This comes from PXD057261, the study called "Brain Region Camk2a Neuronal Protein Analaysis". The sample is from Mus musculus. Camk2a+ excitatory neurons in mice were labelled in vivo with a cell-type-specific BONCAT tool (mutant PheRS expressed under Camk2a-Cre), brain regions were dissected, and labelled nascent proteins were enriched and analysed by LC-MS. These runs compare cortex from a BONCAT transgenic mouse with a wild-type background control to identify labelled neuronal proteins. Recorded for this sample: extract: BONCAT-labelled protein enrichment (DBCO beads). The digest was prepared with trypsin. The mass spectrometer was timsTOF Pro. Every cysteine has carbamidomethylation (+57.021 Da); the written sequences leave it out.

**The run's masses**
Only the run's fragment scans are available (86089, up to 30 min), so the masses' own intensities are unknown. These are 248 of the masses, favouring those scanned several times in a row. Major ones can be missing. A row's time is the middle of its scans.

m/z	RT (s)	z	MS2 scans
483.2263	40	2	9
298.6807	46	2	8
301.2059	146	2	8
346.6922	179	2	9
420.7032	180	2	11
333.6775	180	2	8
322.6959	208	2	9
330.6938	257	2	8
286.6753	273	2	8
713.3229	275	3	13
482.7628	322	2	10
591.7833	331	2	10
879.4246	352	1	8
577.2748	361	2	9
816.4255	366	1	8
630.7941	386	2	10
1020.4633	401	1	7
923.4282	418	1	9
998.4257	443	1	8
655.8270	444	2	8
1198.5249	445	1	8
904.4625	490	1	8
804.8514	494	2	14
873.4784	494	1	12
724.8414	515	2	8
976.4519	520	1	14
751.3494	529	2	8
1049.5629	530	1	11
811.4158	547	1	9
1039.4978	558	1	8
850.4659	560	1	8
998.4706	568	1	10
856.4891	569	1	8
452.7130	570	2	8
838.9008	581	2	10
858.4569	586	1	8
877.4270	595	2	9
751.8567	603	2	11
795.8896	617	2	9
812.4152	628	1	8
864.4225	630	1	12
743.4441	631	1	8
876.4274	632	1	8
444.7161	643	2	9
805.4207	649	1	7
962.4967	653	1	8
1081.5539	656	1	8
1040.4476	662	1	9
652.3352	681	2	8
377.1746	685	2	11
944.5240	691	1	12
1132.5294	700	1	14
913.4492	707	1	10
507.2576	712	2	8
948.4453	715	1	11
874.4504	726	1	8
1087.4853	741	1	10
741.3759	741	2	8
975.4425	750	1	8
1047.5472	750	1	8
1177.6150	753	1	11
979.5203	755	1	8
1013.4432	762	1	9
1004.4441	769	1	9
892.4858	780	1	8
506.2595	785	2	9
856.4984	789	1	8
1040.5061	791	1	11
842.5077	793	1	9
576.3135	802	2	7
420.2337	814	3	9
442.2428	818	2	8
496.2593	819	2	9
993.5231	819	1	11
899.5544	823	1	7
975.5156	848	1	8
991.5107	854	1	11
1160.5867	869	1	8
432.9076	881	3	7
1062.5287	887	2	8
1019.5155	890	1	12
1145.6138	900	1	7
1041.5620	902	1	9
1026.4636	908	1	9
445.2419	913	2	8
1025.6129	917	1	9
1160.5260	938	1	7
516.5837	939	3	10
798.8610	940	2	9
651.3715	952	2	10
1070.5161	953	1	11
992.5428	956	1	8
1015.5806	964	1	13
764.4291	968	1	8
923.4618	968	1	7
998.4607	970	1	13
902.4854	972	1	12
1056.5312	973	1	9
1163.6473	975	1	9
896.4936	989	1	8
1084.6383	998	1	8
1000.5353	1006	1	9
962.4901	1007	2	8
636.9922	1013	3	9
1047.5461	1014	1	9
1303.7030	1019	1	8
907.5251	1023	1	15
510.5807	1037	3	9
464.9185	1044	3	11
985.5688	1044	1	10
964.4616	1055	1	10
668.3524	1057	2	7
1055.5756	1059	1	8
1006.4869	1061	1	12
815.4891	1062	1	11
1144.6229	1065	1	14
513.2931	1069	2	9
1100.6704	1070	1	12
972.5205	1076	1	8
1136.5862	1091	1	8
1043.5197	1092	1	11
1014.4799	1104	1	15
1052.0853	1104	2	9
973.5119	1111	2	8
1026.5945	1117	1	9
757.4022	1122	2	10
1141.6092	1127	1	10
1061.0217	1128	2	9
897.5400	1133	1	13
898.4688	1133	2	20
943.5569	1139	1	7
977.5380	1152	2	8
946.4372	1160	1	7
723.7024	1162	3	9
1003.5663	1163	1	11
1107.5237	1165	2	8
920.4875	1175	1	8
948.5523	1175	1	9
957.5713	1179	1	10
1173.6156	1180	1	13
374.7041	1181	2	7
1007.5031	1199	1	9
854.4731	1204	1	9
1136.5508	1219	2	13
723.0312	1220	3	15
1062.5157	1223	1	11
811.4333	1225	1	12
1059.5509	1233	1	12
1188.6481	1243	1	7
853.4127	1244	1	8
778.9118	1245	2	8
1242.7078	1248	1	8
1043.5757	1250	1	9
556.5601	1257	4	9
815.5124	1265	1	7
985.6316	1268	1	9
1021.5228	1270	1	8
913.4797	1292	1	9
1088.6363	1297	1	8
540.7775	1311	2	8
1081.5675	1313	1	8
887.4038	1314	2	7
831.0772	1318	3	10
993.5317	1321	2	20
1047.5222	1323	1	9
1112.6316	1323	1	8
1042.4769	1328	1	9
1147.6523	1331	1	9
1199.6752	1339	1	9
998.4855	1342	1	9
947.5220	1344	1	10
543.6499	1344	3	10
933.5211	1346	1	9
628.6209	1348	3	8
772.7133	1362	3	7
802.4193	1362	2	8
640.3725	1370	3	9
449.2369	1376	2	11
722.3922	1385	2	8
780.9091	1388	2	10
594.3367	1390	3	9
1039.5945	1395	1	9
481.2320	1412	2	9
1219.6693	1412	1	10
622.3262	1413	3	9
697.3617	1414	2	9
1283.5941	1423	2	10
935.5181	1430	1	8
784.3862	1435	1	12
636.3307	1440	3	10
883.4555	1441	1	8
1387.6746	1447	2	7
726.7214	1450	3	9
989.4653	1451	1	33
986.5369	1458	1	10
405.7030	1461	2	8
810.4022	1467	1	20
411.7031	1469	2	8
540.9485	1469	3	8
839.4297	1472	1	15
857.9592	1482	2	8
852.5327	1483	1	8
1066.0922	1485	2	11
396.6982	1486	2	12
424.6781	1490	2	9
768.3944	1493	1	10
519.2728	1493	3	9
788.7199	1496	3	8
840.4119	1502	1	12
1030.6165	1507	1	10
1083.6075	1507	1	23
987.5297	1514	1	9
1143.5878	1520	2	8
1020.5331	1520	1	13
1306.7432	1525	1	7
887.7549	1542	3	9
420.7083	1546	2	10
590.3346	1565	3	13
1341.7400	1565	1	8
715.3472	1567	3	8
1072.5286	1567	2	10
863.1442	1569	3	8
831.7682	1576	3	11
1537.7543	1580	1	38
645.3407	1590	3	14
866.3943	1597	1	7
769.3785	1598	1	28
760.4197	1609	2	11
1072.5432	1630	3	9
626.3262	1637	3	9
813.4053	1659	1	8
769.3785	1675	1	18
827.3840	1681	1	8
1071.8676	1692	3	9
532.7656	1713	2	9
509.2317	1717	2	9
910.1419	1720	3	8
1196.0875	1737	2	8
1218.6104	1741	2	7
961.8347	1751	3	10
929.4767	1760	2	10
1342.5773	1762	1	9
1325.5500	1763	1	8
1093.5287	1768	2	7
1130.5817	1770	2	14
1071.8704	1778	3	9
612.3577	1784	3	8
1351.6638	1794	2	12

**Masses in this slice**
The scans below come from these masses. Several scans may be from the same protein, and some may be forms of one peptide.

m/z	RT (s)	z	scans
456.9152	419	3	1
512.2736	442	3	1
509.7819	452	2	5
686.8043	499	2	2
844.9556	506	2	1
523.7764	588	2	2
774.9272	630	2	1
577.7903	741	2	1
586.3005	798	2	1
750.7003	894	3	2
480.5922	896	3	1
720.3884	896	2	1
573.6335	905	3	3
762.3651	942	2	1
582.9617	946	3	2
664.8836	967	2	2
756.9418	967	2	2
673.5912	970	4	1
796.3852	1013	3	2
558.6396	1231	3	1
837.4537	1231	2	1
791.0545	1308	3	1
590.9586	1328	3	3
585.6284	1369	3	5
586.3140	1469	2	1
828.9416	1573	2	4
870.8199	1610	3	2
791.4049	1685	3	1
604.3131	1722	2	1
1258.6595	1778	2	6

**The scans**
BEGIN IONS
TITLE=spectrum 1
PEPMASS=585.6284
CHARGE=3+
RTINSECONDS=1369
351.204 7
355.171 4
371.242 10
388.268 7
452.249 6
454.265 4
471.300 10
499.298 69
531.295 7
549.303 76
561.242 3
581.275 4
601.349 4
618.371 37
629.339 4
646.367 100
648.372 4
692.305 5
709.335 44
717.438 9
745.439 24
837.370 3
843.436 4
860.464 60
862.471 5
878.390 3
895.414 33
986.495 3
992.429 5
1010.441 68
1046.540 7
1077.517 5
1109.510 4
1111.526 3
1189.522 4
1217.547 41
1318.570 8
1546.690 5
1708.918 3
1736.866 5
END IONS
Putative peptide: RTIQFVDWCPTGFK, 0.99
Source protein: Tubulin alpha-1A chain (Tuba1a, P68369) (or a close relative)
Explained peaks:
y3 351.20
y6(2+) 355.17
b3 371.24
y4 452.25
b4 499.30
y5-H2O 531.30
y5 549.30
a5 618.37
b5-NH3 629.34
b5 646.37
y6-NH3 692.31
y6 709.34
a6 717.44
b6 745.44
b7-NH3 843.44
b7 860.46
y7-NH3 878.39
y7 895.41
y8-H2O 992.43
y8 1010.44
b8 1046.54
y9 1109.51

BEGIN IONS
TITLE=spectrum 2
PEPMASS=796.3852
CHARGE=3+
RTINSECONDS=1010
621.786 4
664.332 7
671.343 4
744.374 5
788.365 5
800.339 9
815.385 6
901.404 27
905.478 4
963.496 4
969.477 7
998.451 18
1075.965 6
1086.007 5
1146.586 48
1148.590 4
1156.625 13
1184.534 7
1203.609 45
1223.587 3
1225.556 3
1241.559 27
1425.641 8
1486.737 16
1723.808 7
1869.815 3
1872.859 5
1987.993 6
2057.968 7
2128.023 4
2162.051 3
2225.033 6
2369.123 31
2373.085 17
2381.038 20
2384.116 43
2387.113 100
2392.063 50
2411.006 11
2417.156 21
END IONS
Putative peptide: VREATNDDPWGPSGQLM[Oxidation]GEIAK, 0.90
Source protein: Clathrin interactor 1 (Clint1, Q99KN9)
Explained peaks:
y6 664.33
b6 671.34
b8 901.40
y8 905.48
b9 998.45
y11 1146.59
b10 1184.53
y12 1203.61
b11 1241.56
b13 1425.64
y14 1486.74
b16 1723.81

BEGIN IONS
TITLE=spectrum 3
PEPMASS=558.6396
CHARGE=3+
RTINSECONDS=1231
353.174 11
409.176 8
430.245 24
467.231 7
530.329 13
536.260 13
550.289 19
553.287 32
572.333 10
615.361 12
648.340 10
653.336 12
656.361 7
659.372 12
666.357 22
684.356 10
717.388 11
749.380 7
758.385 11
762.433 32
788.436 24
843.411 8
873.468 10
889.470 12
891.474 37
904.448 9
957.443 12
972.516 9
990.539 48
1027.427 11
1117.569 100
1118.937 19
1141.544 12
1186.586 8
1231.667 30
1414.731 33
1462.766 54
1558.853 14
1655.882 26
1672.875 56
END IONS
Putative peptide: QLQNSLVEFGKPWK, 0.90
Source protein: Threonine--tRNA ligase 2, cytoplasmic (Tars3, Q8BLY2)
Explained peaks:
y3 430.25
b4-NH3 467.23
y5 615.36
b6-H2O 666.36
y6 762.43
y7-H2O 873.47
y7 891.47
y8 990.54
y12-H2O 1414.73

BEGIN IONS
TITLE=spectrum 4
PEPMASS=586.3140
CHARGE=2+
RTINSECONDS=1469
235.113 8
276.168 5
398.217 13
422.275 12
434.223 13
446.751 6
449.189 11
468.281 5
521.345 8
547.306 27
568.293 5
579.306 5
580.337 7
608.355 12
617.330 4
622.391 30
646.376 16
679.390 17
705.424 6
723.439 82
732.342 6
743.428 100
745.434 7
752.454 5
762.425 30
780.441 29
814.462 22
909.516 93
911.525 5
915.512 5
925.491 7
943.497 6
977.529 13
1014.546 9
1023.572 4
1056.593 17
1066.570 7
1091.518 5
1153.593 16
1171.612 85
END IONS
Putative peptide: DFWTTVFKK, 0.99
Source protein: Trafficking protein particle complex subunit 6B (Trappc6b, Q9D289)
Explained peaks:
y3 422.28
y7-NH3(2+) 446.75
y4 521.35
y5 622.39
y6-H2O 705.42
y6 723.44
b6-H2O 732.34
y7 909.52
y8 1056.59
precursor 1171.61
Probably co-isolated: IHFPLATYAPVISAEK (3+), giving b3 398.22, y4 434.22, y5 547.31, b5 608.36, y6 646.38, b6 679.39, y7 743.43, b7 780.44, y8 814.46, b8 943.50, y9 977.53, b9 1014.55

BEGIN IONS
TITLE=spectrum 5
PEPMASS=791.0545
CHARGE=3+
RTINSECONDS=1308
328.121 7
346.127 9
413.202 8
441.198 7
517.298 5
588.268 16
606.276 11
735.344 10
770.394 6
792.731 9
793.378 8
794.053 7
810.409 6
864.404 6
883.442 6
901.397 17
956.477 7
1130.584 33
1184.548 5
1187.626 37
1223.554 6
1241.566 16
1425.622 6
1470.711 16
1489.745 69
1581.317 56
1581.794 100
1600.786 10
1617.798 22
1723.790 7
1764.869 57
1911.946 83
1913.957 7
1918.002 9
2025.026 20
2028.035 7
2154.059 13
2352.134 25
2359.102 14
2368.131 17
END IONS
Compared with scan 2, the neutral mass is about 15.99 Da lighter. Shared peaks include that scan's b8, b10, b11, b13 and b16. Moved by the same mass: that scan's y11 to 1130.58, y12 to 1187.63.
Putative peptide: VREATNDDPWGPSGQLMGEIAK, 0.90
Source protein: Clathrin interactor 1 (Clint1, Q99KN9)
Explained peaks:
y5 517.30
y15(2+) 793.38
b8 901.40
y11 1130.58
b10 1184.55
y12 1187.63
b11-H2O 1223.55
b11 1241.57
b13 1425.62
b16 1723.79
Probably co-isolated: ESEIFFQPSQGYRPPPFSEK (3+), giving b5 606.28, y13 1489.75, y14 1617.80, y15 1764.87, y17 2025.03, y18 2154.06

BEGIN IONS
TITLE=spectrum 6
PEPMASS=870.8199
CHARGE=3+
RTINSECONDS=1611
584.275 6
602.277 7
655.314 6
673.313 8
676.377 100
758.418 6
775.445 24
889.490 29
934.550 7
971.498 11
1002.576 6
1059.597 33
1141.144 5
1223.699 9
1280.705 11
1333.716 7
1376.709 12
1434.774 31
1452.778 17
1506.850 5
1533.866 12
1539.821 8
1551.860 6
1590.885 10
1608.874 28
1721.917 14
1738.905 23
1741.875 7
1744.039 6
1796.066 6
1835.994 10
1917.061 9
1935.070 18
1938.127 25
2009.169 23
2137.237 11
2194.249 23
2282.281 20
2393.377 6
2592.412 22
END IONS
Putative peptide: ESLSGQAAARPLVATVGLNVPASVRF, 0.99
Source protein: Cytochrome b-c1 complex subunit Rieske, mitochondrial (Uqcrfs1, Q9CR68)
Explained peaks:
b6-H2O 584.28
b6 602.28
b7-H2O 655.31
b7 673.31
y6 676.38
y7-NH3 758.42
y7 775.45
y8 889.49
b10 971.50
y9 1002.58
y10 1059.60
y23(2+) 1141.14
b13 1280.71
b14-H2O 1333.72
b15-H2O 1434.77
b15 1452.78
b16-H2O 1533.87
b16 1551.86
b17-H2O 1590.89
b17 1608.87
y17 1796.07
b19 1835.99
b20-H2O 1917.06
b20 1935.07
y19 1938.13
y20 2009.17
y21 2137.24
y22 2194.25

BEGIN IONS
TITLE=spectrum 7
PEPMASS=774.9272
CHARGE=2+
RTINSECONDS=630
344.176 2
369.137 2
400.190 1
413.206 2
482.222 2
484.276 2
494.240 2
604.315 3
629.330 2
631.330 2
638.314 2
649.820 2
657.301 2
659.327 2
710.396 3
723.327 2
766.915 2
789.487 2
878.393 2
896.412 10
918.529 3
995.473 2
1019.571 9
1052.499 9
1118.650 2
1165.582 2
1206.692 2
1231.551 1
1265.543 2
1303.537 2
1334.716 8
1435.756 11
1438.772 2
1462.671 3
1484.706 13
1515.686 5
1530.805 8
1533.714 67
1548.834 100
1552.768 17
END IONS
Putative peptide: ITESVTETAQTIKK, 0.90
Source protein: Synapse-associated protein 1 (Syap1, Q9D5V6)
Explained peaks:
b3 344.18
b4-H2O 413.21
b6 631.33
y7 789.49
y8 918.53
y9 1019.57
y10 1118.65
y12 1334.72
y13 1435.76

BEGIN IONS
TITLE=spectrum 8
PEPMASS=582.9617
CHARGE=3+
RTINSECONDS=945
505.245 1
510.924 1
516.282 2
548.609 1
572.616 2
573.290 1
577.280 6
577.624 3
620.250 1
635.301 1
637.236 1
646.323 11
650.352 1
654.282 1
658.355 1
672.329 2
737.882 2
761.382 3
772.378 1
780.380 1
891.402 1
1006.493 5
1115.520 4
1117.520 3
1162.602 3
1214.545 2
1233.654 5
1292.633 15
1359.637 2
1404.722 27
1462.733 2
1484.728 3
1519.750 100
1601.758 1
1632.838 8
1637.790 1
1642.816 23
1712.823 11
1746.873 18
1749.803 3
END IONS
Putative peptide: NLDIERPT[Formyl]YTNLNR, 0.45; or NLDIERPTYT[Formyl]NLNR, 0.40; or other, 0.15
Source protein: Tubulin alpha-1A chain (Tuba1a, P68369) (or a close relative)
Explained peaks for the leading candidate:
y4 516.28
y9-NH3(2+) 573.29
precursor-NH3(3+) 577.28
y10(2+) 646.32
y8 1006.49
y9 1162.60
y11 1404.72
y12 1519.75
y13 1632.84
precursor 1746.87

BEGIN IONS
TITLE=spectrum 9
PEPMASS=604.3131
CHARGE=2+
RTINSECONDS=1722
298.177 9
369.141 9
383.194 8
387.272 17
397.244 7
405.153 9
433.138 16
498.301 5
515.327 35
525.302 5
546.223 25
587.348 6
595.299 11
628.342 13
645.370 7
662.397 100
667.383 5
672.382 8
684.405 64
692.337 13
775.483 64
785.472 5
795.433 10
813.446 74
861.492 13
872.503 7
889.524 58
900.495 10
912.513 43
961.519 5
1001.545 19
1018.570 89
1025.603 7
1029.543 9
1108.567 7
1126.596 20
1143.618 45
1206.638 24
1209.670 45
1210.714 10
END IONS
Putative peptide: [Acetyl]-M[Oxidation]ENLFQLVR, 0.99
Source protein: ATP-dependent (S)-NAD(P)H-hydrate dehydratase (Naxd, Q9CZ42)
Explained peaks:
b3-CH4SO 369.14
y3 387.27
b3 433.14
y4-NH3 498.30
y4 515.33
b4 546.22
precursor-H2O(2+) 595.30
y5-NH3 645.37
y5 662.40
y6 775.48
y7-NH3 872.50
y7 889.52
y8-NH3 1001.55
y8 1018.57

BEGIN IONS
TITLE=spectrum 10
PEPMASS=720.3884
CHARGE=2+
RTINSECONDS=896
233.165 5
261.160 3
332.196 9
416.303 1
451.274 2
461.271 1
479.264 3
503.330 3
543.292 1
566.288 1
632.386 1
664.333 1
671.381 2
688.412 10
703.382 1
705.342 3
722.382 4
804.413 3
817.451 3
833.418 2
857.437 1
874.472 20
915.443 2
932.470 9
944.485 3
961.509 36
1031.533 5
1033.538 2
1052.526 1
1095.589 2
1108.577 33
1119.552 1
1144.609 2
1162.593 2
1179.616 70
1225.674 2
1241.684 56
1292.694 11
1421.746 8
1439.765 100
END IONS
Putative peptide: FIAFSGEGQSLRK, 0.99
Source protein: Ubiquitin recognition factor in ER-associated degradation protein 1 (Ufd1, P70362)
Explained peaks:
a2 233.17
b2 261.16
b3 332.20
y3 416.30
a4 451.27
b4 479.26
y4 503.33
b5 566.29
y6-NH3 671.38
y6 688.41
y7 817.45
y8-NH3 857.44
y8 874.47
y9-NH3 944.49
y9 961.51
y10 1108.58
b11-H2O 1119.55
y11-NH3 1162.59
y11 1179.62
y12 1292.69
precursor 1439.77

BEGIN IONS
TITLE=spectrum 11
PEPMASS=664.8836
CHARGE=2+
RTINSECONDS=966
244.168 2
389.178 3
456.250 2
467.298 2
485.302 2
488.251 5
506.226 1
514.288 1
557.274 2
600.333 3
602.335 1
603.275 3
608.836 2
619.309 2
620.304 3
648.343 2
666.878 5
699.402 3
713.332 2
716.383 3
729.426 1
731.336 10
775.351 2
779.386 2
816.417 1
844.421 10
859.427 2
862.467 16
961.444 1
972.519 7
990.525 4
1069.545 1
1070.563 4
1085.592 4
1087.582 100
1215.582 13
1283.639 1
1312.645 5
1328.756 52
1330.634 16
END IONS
Putative peptide: IKPQYVDQIPK, 0.99
Source protein: ATP-binding cassette sub-family E member 1 (Abce1, P61222)
Explained peaks:
y2 244.17
b4 467.30
y4 485.30
PQYV internal 488.25
QYVD internal 506.23
y5 600.33
PQYVD internal 603.28
y6 699.40
b6 729.43
PQYVDQ internal 731.34
y7 862.47
b8 972.52
y8 990.53
y9-NH3 1070.56
b9 1085.59
y9 1087.58
precursor 1328.76

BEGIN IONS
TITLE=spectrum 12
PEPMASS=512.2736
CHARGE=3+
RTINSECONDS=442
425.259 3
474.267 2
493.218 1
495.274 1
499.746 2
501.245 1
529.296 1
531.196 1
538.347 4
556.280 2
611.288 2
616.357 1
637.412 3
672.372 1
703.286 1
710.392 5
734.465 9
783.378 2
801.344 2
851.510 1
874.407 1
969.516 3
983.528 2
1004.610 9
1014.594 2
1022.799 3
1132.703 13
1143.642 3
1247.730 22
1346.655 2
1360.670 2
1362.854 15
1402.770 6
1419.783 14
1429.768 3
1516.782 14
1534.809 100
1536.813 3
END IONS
Putative peptide: DGDDKNRPVIIHR, 0.99
Source protein: Threonine--tRNA ligase 2, cytoplasmic (Tars3, Q8BLY2)
Explained peaks:
y3 425.26
b5 531.20
y4 538.35
y5 637.41
y12(2+) 710.39
y6 734.47
b7 801.34
y8 1004.61
y9 1132.70
y10 1247.73
y12-NH3 1402.77
y12 1419.78
precursor 1534.81

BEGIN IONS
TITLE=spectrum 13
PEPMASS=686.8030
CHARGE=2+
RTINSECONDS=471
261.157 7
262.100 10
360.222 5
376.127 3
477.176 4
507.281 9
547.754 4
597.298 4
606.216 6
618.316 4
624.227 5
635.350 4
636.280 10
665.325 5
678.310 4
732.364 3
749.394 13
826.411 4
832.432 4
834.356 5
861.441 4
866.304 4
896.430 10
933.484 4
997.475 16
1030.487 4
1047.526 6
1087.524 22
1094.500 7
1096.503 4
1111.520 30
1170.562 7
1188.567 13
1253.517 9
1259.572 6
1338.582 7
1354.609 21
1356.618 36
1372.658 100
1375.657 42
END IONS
Putative peptide: TCNTM[Oxidation]NQFVNK, 0.99
Source protein: COP9 signalosome complex subunit 6 (Cops6, O88545)
Explained peaks:
y2 261.16
y3 360.22
b3 376.13
b4 477.18
y9-NH3(2+) 547.75
y5 635.35
y10(2+) 636.28
y6-NH3 732.36
y6 749.39
y7-CH4SO 832.43
b7 866.30
y7 896.43
y8-CH4SO 933.48
y8 997.48
y9-CH4SO 1047.53
y9-NH3 1094.50
y9 1111.52

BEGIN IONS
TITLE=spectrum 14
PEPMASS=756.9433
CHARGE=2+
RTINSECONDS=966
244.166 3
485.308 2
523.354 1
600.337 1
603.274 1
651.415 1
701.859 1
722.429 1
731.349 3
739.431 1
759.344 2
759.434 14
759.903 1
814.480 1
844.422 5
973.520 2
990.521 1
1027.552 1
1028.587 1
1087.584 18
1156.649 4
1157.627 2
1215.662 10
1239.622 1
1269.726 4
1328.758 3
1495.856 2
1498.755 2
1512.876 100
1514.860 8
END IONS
Against scan 11, this peptide measures about 184.12 Da heavier. The peaks in common include scan 11's y2, y4, y5, y8 and y9. Moved by the same mass: that scan's b4 to 651.42 (b6 here), b8 to 1156.65 (b10 here), b9 to 1269.73 (b11 here).
Putative peptide: AIIKPQYVDQIPK, 0.99
Source protein: ATP-binding cassette sub-family E member 1 (Abce1, P61222)
Explained peaks:
y2 244.17
y4 485.31
b5 523.35
y5 600.34
PQYVD internal 603.27
b6 651.42
b7 814.48
y8 990.52
b9 1028.59
y9 1087.58
b10 1156.65
y10 1215.66
b11 1269.73
y11 1328.76
precursor 1512.88

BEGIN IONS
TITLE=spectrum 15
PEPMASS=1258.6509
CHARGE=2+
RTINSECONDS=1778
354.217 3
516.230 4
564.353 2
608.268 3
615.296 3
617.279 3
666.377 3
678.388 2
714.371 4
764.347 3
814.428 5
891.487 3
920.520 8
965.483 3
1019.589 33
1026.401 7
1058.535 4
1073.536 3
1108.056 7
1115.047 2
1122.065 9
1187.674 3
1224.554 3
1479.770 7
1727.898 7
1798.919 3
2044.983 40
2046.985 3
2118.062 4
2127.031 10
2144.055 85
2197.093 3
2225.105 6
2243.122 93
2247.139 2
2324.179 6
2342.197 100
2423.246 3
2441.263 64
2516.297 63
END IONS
Putative peptide: KGPAPLNLEVPAYEFTSDDVVVVG, 0.99
Source protein: Cytochrome b-c1 complex subunit Rieske, mitochondrial (Uqcrfs1, Q9CR68)
Explained peaks:
b4 354.22
b6 564.35
PAYEF internal 608.27
PLNLEV internal 666.38
b7 678.39
b9 920.52
b18(2+) 965.48
b10 1019.59
b21(2+) 1122.07
b12 1187.67
b16 1727.90
b19 2044.98
b20-NH3 2127.03
b20 2144.06
b21-H2O 2225.11
b21 2243.12
b22-H2O 2324.18
b22 2342.20
b23-H2O 2423.25
b23 2441.26
precursor 2516.30

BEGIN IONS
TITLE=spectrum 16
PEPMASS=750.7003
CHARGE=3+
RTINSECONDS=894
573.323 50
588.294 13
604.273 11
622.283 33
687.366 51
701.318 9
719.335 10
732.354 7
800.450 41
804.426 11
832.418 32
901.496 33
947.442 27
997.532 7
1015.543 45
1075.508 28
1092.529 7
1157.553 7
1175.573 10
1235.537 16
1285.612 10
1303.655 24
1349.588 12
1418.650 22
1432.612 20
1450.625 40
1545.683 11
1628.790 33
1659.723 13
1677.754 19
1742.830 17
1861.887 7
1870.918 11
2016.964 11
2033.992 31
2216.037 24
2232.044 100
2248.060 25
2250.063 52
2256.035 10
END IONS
Putative peptide: TDYKNPIDQCNTLNPTVEK, 0.99
Source protein: Cornichon family AMPA receptor auxiliary protein 1 (Cnih1, D6RGU4)
Explained peaks:
y5 573.32
y10(2+) 588.29
b5-H2O 604.27
b5 622.28
y6 687.37
b6-H2O 701.32
b6 719.34
y7 800.45
a7 804.43
b7 832.42
y8 901.50
b8 947.44
y9-H2O 997.53
y9 1015.54
b9 1075.51
y10-H2O 1157.55
y10 1175.57
b10 1235.54
y11-H2O 1285.61
b11 1349.59
y12 1418.65
b12-H2O 1432.61
b12 1450.63
b13-H2O 1545.68
y14 1628.79
b14-H2O 1659.72
b14 1677.75
y15 1742.83
y16 1870.92
y17-NH3 2016.96
y17 2033.99
precursor 2250.06

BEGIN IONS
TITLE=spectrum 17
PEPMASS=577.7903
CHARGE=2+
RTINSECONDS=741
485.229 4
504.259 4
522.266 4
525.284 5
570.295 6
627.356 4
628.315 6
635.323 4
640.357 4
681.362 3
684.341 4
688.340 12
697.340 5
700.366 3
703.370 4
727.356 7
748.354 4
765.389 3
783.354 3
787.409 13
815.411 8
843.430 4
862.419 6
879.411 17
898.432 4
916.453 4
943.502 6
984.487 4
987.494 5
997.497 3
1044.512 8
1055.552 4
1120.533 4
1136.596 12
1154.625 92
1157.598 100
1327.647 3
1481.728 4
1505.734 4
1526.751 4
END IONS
Putative peptide: FKDELDIM[Oxidation]K, 0.90
Source protein: Trafficking protein particle complex subunit 6B (Trappc6b, Q9D289)
Explained peaks:
y8(2+) 504.26
y4 522.27
b6 748.35
y7-CH4SO 815.41
b7-H2O 843.43
y7 879.41

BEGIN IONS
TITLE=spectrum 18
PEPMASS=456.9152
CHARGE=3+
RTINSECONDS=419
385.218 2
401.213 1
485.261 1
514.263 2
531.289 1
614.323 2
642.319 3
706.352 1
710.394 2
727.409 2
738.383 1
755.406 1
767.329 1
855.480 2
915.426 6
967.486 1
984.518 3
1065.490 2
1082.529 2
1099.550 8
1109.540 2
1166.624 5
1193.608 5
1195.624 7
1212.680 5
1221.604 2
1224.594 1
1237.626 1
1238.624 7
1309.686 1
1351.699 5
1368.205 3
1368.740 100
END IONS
Putative peptide: LRDEQLRGPER, 0.99
Source protein: Threonine--tRNA ligase 2, cytoplasmic (Tars3, Q8BLY2)
Explained peaks:
b3 385.22
y3 401.21
b4 514.26
a5 614.32
b5 642.32
y6-NH3 710.39
y6 727.41
b6-NH3 738.38
b6 755.41
y7 855.48
y8-NH3 967.49
y8 984.52
y9-NH3 1082.53
y9 1099.55
y10-H2O 1237.63
y10-NH3 1238.62
precursor 1368.74

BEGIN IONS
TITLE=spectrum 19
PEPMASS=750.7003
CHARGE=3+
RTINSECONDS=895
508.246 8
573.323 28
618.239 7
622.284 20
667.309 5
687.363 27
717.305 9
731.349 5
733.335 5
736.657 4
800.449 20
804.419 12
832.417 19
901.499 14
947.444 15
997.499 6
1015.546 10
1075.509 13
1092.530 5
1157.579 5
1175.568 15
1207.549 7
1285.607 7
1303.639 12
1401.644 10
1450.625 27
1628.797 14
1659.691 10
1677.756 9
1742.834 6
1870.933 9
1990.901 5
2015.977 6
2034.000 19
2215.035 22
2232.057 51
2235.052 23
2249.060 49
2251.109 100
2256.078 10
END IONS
Same precursor as scan 16 and at about the same time. Shared peaks include scan 16's y7, y8, y9, y10, y14, y15, y16 and y17.
Putative peptide: TDYKNPIDQCNTLNPTVEK, 0.99
Source protein: Cornichon family AMPA receptor auxiliary protein 1 (Cnih1, D6RGU4)
Explained peaks:
b4 508.25
y5 573.32
b5 622.28
y6 687.36
b12-NH3(2+) 717.31
y7 800.45
b7 832.42
y8 901.50
b8 947.44
y9 1015.55
b9 1075.51
y10-H2O 1157.58
y10 1175.57
y11-H2O 1285.61
y11 1303.64
y12-NH3 1401.64
b12 1450.63
y14 1628.80
b14 1677.76
y15 1742.83
y16 1870.93
y17-H2O 2015.98
y17 2034.00

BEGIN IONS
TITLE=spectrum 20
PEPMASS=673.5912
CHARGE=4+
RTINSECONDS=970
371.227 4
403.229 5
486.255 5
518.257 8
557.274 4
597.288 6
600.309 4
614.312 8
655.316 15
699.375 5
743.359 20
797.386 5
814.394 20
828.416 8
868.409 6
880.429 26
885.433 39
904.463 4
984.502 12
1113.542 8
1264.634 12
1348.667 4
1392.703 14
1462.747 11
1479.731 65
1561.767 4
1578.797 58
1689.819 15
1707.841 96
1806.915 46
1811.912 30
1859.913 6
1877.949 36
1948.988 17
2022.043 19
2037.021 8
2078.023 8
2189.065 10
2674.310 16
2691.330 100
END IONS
Putative peptide: KEIDQEAAVEVSQLRDPQHDLDR, 0.99
Source protein: Cytochrome b-c1 complex subunit Rieske, mitochondrial (Uqcrfs1, Q9CR68)
Explained peaks:
b3 371.23
y3 403.23
b4 486.26
y4 518.26
b10(2+) 557.27
b5-NH3 597.29
b5 614.31
y5 655.32
b6 743.36
b7 814.39
b8-NH3 868.41
y7 880.43
b8 885.43
b9 984.50
b10 1113.54
y10 1264.63
y11 1392.70
y12 1479.73
y13-NH3 1561.77
y13 1578.80
y14-H2O 1689.82
y14 1707.84
y15 1806.92
b16 1811.91
y16 1877.95
y17 1948.99
b18 2037.02
y18 2078.02
y19-NH3 2189.07
precursor 2691.33

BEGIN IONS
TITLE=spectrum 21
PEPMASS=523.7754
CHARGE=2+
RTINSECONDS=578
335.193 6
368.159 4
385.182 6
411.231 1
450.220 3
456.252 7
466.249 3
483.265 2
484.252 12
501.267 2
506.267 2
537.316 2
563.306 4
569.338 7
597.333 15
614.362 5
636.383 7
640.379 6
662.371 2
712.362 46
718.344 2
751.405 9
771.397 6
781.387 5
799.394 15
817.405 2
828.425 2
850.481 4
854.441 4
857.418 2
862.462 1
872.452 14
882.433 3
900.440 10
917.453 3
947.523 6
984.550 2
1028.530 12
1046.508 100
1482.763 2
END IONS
Putative peptide: [Formyl]-RAEVLDSTK, 0.85; or other, 0.15
Source protein: Cytochrome b-c1 complex subunit Rieske, mitochondrial (Uqcrfs1, Q9CR68)
Explained peaks:
y3 335.19
b3-NH3 368.16
b3 385.18
y4 450.22
b4 484.25
y5 563.31
a5 569.34
b5 597.33
y6 662.37
b6 712.36
a7 771.40
b7-H2O 781.39
b7 799.39
y8 862.46
a8 872.45
b8-H2O 882.43
b8 900.44

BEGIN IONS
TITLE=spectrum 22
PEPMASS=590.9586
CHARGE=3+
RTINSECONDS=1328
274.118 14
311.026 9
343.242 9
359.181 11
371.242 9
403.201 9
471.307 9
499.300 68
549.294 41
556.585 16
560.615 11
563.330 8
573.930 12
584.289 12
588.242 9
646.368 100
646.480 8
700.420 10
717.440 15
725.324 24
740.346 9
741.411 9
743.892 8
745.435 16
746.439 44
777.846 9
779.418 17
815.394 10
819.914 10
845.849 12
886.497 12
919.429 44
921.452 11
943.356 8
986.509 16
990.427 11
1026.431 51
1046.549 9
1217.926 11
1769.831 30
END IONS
Putative peptide: RTIQFVDWCP[Oxidation]TGFK, 0.20; or RTIQFVDW[Oxidation]CPTGFK, 0.15; or other, 0.65
Source protein: Tubulin alpha-1A chain (Tuba1a, P68369) (or a close relative), if the peptide is right
Explained peaks for the leading candidate:
a3 343.24
b3 371.24
a4 471.31
b4 499.30
b5 646.37
a6 717.44
y6 725.32
b6 745.44
y8 1026.43
b8 1046.55

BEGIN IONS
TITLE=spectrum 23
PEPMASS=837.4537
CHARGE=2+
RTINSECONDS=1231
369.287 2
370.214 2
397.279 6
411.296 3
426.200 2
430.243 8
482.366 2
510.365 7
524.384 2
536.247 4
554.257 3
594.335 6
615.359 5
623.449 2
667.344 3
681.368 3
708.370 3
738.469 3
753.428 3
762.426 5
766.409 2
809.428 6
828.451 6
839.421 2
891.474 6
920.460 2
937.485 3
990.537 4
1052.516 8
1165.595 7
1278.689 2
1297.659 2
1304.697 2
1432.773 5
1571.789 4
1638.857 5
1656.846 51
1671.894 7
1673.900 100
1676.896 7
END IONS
The same neutral mass as scan 3, at another charge and at about the same time. Shared peaks include that scan's y3, y5, y6, y7 and y8.
Putative peptide: QLQNSLVEFGKPWK, 0.99
Source protein: Threonine--tRNA ligase 2, cytoplasmic (Tars3, Q8BLY2)
Explained peaks:
y3 430.24
b5-NH3 554.26
y5 615.36
b6-NH3 667.34
y12-NH3(2+) 708.37
y6 762.43
b7-NH3 766.41
precursor-H2O(2+) 828.45
y7 891.47
y8 990.54
y11 1304.70
precursor 1673.90
Probably co-isolated: VALLLLDQGASPHAAAK (2+), giving b4 397.28, b5 510.37, y6 594.34, b6 623.45, y7 681.37, b7 738.47, y9 809.43, y10 937.49, y11 1052.52, y12 1165.60

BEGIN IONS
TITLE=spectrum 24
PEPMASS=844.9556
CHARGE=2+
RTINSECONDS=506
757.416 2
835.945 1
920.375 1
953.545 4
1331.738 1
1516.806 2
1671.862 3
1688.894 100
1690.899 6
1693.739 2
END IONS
Putative peptide: ATGQSYKPVPAVQSQK, 0.90
Source protein: Calcium-dependent secretion activator 2 (Cadps2, Q8BYR5)
Explained peaks:
y7 757.42
precursor-H2O(2+) 835.95
y9 953.55
y12 1331.74
y14 1516.81
precursor 1688.89

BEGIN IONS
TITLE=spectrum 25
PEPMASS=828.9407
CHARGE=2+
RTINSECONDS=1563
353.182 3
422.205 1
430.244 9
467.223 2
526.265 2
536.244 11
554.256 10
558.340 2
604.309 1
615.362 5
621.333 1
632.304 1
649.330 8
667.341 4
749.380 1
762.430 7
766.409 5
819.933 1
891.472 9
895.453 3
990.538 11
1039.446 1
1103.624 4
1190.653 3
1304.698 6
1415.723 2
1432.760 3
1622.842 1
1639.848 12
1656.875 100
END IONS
Against scan 23, this peptide measures about 17.03 Da lighter. Shared peaks include that scan's y3, y5, y6, y7, y8 and y11.
Putative peptide: [Gln->pyro-Glu]-QLQNSLVEFGKPWK, 0.99
Source protein: Threonine--tRNA ligase 2, cytoplasmic (Tars3, Q8BLY2)
Explained peaks:
b3 353.18
y3 430.24
b4 467.22
a5 526.27
b5-H2O 536.24
b5 554.26
y4 558.34
y5 615.36
b6-H2O 649.33
b6 667.34
b7-NH3 749.38
y6 762.43
b7 766.41
precursor-H2O(2+) 819.93
y7 891.47
b8 895.45
y8 990.54
y9 1103.62
y10 1190.65
y11 1304.70
y12-NH3 1415.72
y12 1432.76
precursor 1656.88

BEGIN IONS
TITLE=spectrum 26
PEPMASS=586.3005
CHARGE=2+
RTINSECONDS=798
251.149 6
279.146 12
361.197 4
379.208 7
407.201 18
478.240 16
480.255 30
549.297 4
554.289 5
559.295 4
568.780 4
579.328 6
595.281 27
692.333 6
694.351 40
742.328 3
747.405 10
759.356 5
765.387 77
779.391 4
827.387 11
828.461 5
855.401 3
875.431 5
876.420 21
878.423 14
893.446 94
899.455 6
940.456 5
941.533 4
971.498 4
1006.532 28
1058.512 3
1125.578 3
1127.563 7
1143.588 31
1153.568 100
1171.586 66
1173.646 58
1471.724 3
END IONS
Putative peptide: [Formyl]-HLQAVDYAAR, 0.80; or other, 0.20
Source protein: Synaptic vesicle glycoprotein 2A (Sv2a, Q9JIS5), if the peptide is right
Explained peaks:
a2 251.15
b2 279.15
a3 379.21
b3 407.20
b4 478.24
y4 480.26
b5-H2O 559.30
y5 595.28
b6 692.33
y6 694.35
y7 765.39
b7 855.40
y8-H2O 875.43
y8-NH3 876.42
y8 893.45
y9 1006.53
precursor 1171.59

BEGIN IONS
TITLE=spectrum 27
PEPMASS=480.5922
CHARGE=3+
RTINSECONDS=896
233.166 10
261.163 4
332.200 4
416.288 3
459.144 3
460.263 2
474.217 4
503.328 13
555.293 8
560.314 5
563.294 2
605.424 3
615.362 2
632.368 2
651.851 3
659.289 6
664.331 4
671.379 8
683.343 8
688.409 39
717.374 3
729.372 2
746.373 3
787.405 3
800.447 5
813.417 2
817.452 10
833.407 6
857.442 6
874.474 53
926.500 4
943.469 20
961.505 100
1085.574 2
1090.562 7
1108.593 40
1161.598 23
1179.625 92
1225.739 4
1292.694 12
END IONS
The same neutral mass as scan 10, at another charge and at about the same time. Recurring here: scan 10's b3, y4, y6, y7, y8, y9, y11 and y12.
Putative peptide: FIAFSGEGQSLRK, 0.99
Source protein: Ubiquitin recognition factor in ER-associated degradation protein 1 (Ufd1, P70362)
Explained peaks:
a2 233.17
b2 261.16
b3 332.20
y4 503.33
y6-NH3 671.38
y6 688.41
y7 817.45
y8-NH3 857.44
y8 874.47
y9 961.51
y10-H2O 1090.56
y11-H2O 1161.60
y11 1179.63
y12 1292.69

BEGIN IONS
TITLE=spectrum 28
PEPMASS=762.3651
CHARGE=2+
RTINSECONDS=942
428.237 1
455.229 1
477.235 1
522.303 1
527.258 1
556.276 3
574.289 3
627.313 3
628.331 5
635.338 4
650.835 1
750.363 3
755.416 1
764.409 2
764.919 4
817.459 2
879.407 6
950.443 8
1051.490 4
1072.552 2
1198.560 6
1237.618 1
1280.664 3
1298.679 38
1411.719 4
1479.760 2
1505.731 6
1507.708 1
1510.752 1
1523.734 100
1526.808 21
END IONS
Putative peptide: [Gln->pyro-Glu]-QLTFTAEDSGKESK, 0.90
Source protein: Translin-associated protein X (Tsnax, Q9QZE7)
Explained peaks:
b4-H2O 455.23
b5-H2O 556.28
b5 574.29
b6-H2O 627.31
y6 635.34
y7 750.36
y8 879.41
y9 950.44
y10 1051.49
y11 1198.56
precursor 1523.73

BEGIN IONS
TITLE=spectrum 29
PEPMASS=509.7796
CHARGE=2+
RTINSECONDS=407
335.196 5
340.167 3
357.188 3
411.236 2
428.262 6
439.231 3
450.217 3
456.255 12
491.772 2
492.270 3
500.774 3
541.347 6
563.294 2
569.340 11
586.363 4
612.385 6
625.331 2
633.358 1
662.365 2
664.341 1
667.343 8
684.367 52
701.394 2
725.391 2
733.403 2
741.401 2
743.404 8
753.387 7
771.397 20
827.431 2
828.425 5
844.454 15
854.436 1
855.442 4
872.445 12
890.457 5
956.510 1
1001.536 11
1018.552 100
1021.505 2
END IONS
Relative to scan 21, the neutral mass is about 27.99 Da lighter. Recurring here: scan 21's y3, y4, y5 and y6. Moved by the same mass: scan 21's b3 to 357.19, b4 to 456.26, b5 to 569.34, b6 to 684.37, b7 to 771.40.
Putative peptide: RAEVLDSTK, 0.99
Source protein: Cytochrome b-c1 complex subunit Rieske, mitochondrial (Uqcrfs1, Q9CR68)
Explained peaks:
y3 335.20
b3 357.19
a4 428.26
b4-NH3 439.23
y4 450.22
b4 456.26
precursor-H2O(2+) 500.77
a5 541.35
y5 563.29
b5 569.34
y6 662.37
b6-NH3 667.34
b6 684.37
a7 743.40
b7-H2O 753.39
b7 771.40
a8 844.45
b8-H2O 854.44
b8 872.45
precursor 1018.55

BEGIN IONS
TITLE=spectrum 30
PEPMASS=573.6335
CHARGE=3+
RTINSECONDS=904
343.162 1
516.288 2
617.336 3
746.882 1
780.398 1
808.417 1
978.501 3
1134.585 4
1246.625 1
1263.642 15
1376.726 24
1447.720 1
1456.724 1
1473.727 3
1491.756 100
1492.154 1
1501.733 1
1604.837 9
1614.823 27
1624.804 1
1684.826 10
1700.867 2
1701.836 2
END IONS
Putative peptide: NLDIERPTYTNLNR, 0.99
Source protein: Tubulin alpha-1A chain (Tuba1a, P68369) (or a close relative)
Explained peaks:
b3 343.16
y4 516.29
y5 617.34
y6 780.40
y8 978.50
y10-NH3 1246.63
y10 1263.64
y11 1376.73
y12 1491.76
y13 1604.84

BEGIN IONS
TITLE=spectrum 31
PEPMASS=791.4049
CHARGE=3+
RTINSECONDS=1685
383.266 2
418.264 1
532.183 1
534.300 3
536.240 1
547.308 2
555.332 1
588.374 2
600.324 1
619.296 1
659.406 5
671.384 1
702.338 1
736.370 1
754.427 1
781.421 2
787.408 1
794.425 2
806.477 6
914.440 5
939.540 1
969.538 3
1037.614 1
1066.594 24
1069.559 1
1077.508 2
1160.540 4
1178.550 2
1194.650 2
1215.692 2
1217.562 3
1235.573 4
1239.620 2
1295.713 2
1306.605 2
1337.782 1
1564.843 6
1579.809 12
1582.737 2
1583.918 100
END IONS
Putative peptide: IGIVGGCQEYTGAPYFAGISALK, 0.99
Source protein: ATP-dependent (S)-NAD(P)H-hydrate dehydratase (Naxd, Q9CZ42)
Explained peaks:
b4 383.27
y4 418.26
y6 588.37
y7 659.41
y8 806.48
b9 914.44
y9 969.54
y10 1066.59
b10 1077.51
b11-H2O 1160.54
b11 1178.55
y12 1194.65
b12-H2O 1217.56
b12 1235.57
y13 1295.71
b13 1306.61

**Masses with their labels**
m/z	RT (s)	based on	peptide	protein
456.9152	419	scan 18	LRDEQLRGPER	Tars3
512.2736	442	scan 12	DGDDKNRPVIIHR	Tars3
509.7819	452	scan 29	RAEVLDSTK	Uqcrfs1
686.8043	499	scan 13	TCNTM[Oxidation]NQFVNK	Cops6
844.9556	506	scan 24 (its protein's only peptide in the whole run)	ATGQSYKPVPAVQSQK	Cadps2 (rests on one peptide)
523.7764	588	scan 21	[Formyl]-RAEVLDSTK	Uqcrfs1
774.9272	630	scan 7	ITESVTETAQTIKK	Syap1
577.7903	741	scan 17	FKDELDIM[Oxidation]K	Trappc6b
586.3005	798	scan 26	[Formyl]-HLQAVDYAAR (uncertain)	Sv2a, if the peptide is right
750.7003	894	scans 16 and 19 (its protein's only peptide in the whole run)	TDYKNPIDQCNTLNPTVEK	Cnih1 (rests on one peptide)
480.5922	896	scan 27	FIAFSGEGQSLRK	Ufd1
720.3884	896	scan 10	FIAFSGEGQSLRK	Ufd1
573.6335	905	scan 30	NLDIERPTYTNLNR	Tuba1a (or a close relative)
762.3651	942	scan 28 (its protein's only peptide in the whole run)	[Gln->pyro-Glu]-QLTFTAEDSGKESK	Tsnax (rests on one peptide)
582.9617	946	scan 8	NLDIERPT[Formyl]YTNLNR (site uncertain)	Tuba1a (or a close relative)
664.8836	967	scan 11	IKPQYVDQIPK	Abce1
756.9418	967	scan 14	AIIKPQYVDQIPK	Abce1
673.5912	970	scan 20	KEIDQEAAVEVSQLRDPQHDLDR	Uqcrfs1
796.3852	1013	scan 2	VREATNDDPWGPSGQLM[Oxidation]GEIAK	Clint1
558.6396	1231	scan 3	QLQNSLVEFGKPWK	Tars3
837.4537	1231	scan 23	QLQNSLVEFGKPWK	Tars3
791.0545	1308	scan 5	VREATNDDPWGPSGQLMGEIAK	Clint1
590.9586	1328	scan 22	RTIQFVDWCP[Oxidation]TGFK (only a guess)	Tuba1a (or a close relative), if the peptide is right
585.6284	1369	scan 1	RTIQFVDWCPTGFK	Tuba1a (or a close relative)
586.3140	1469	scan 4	DFWTTVFKK	Trappc6b
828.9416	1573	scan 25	[Gln->pyro-Glu]-QLQNSLVEFGKPWK	Tars3
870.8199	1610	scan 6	ESLSGQAAARPLVATVGLNVPASVRF	Uqcrfs1
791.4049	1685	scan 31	IGIVGGCQEYTGAPYFAGISALK	Naxd
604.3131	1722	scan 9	[Acetyl]-M[Oxidation]ENLFQLVR	Naxd
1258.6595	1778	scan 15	KGPAPLNLEVPAYEFTSDDVVVVG	Uqcrfs1

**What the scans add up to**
- Scans 1, 8 and 30: 2 peptides of Tubulin alpha-1A chain (Tuba1a, P68369). These scans cover residues 216-229 and 339-352 of its 451 residues. Each could also come from a close relative. Scan 22 may belong here too.
- Scans 3, 12, 18, 23 and 25: 3 peptides of Threonine--tRNA ligase 2, cytoplasmic (Tars3, Q8BLY2). These scans cover residues 32-42, 585-598 and 646-658 of its 790 residues.
- Scans 4 and 17: 2 peptides of Trafficking protein particle complex subunit 6B (Trappc6b, Q9D289). These scans cover residues 58-66 and 71-79 of its 158 residues.
- Scans 6, 15, 20, 21 and 29: 4 peptides of Cytochrome b-c1 complex subunit Rieske, mitochondrial (Uqcrfs1, Q9CR68). These scans cover residues 53-78, 93-101, 182-204 and 251-274 of its 274 residues.
- Scans 9 and 31: 2 peptides of ATP-dependent (S)-NAD(P)H-hydrate dehydratase (Naxd, Q9CZ42). These scans cover residues 46-54 and 72-94 of its 343 residues.
- Scans 11 and 14: 2 peptides of ATP-binding cassette sub-family E member 1 (Abce1, P61222). These scans cover residues 166-178 of its 599 residues.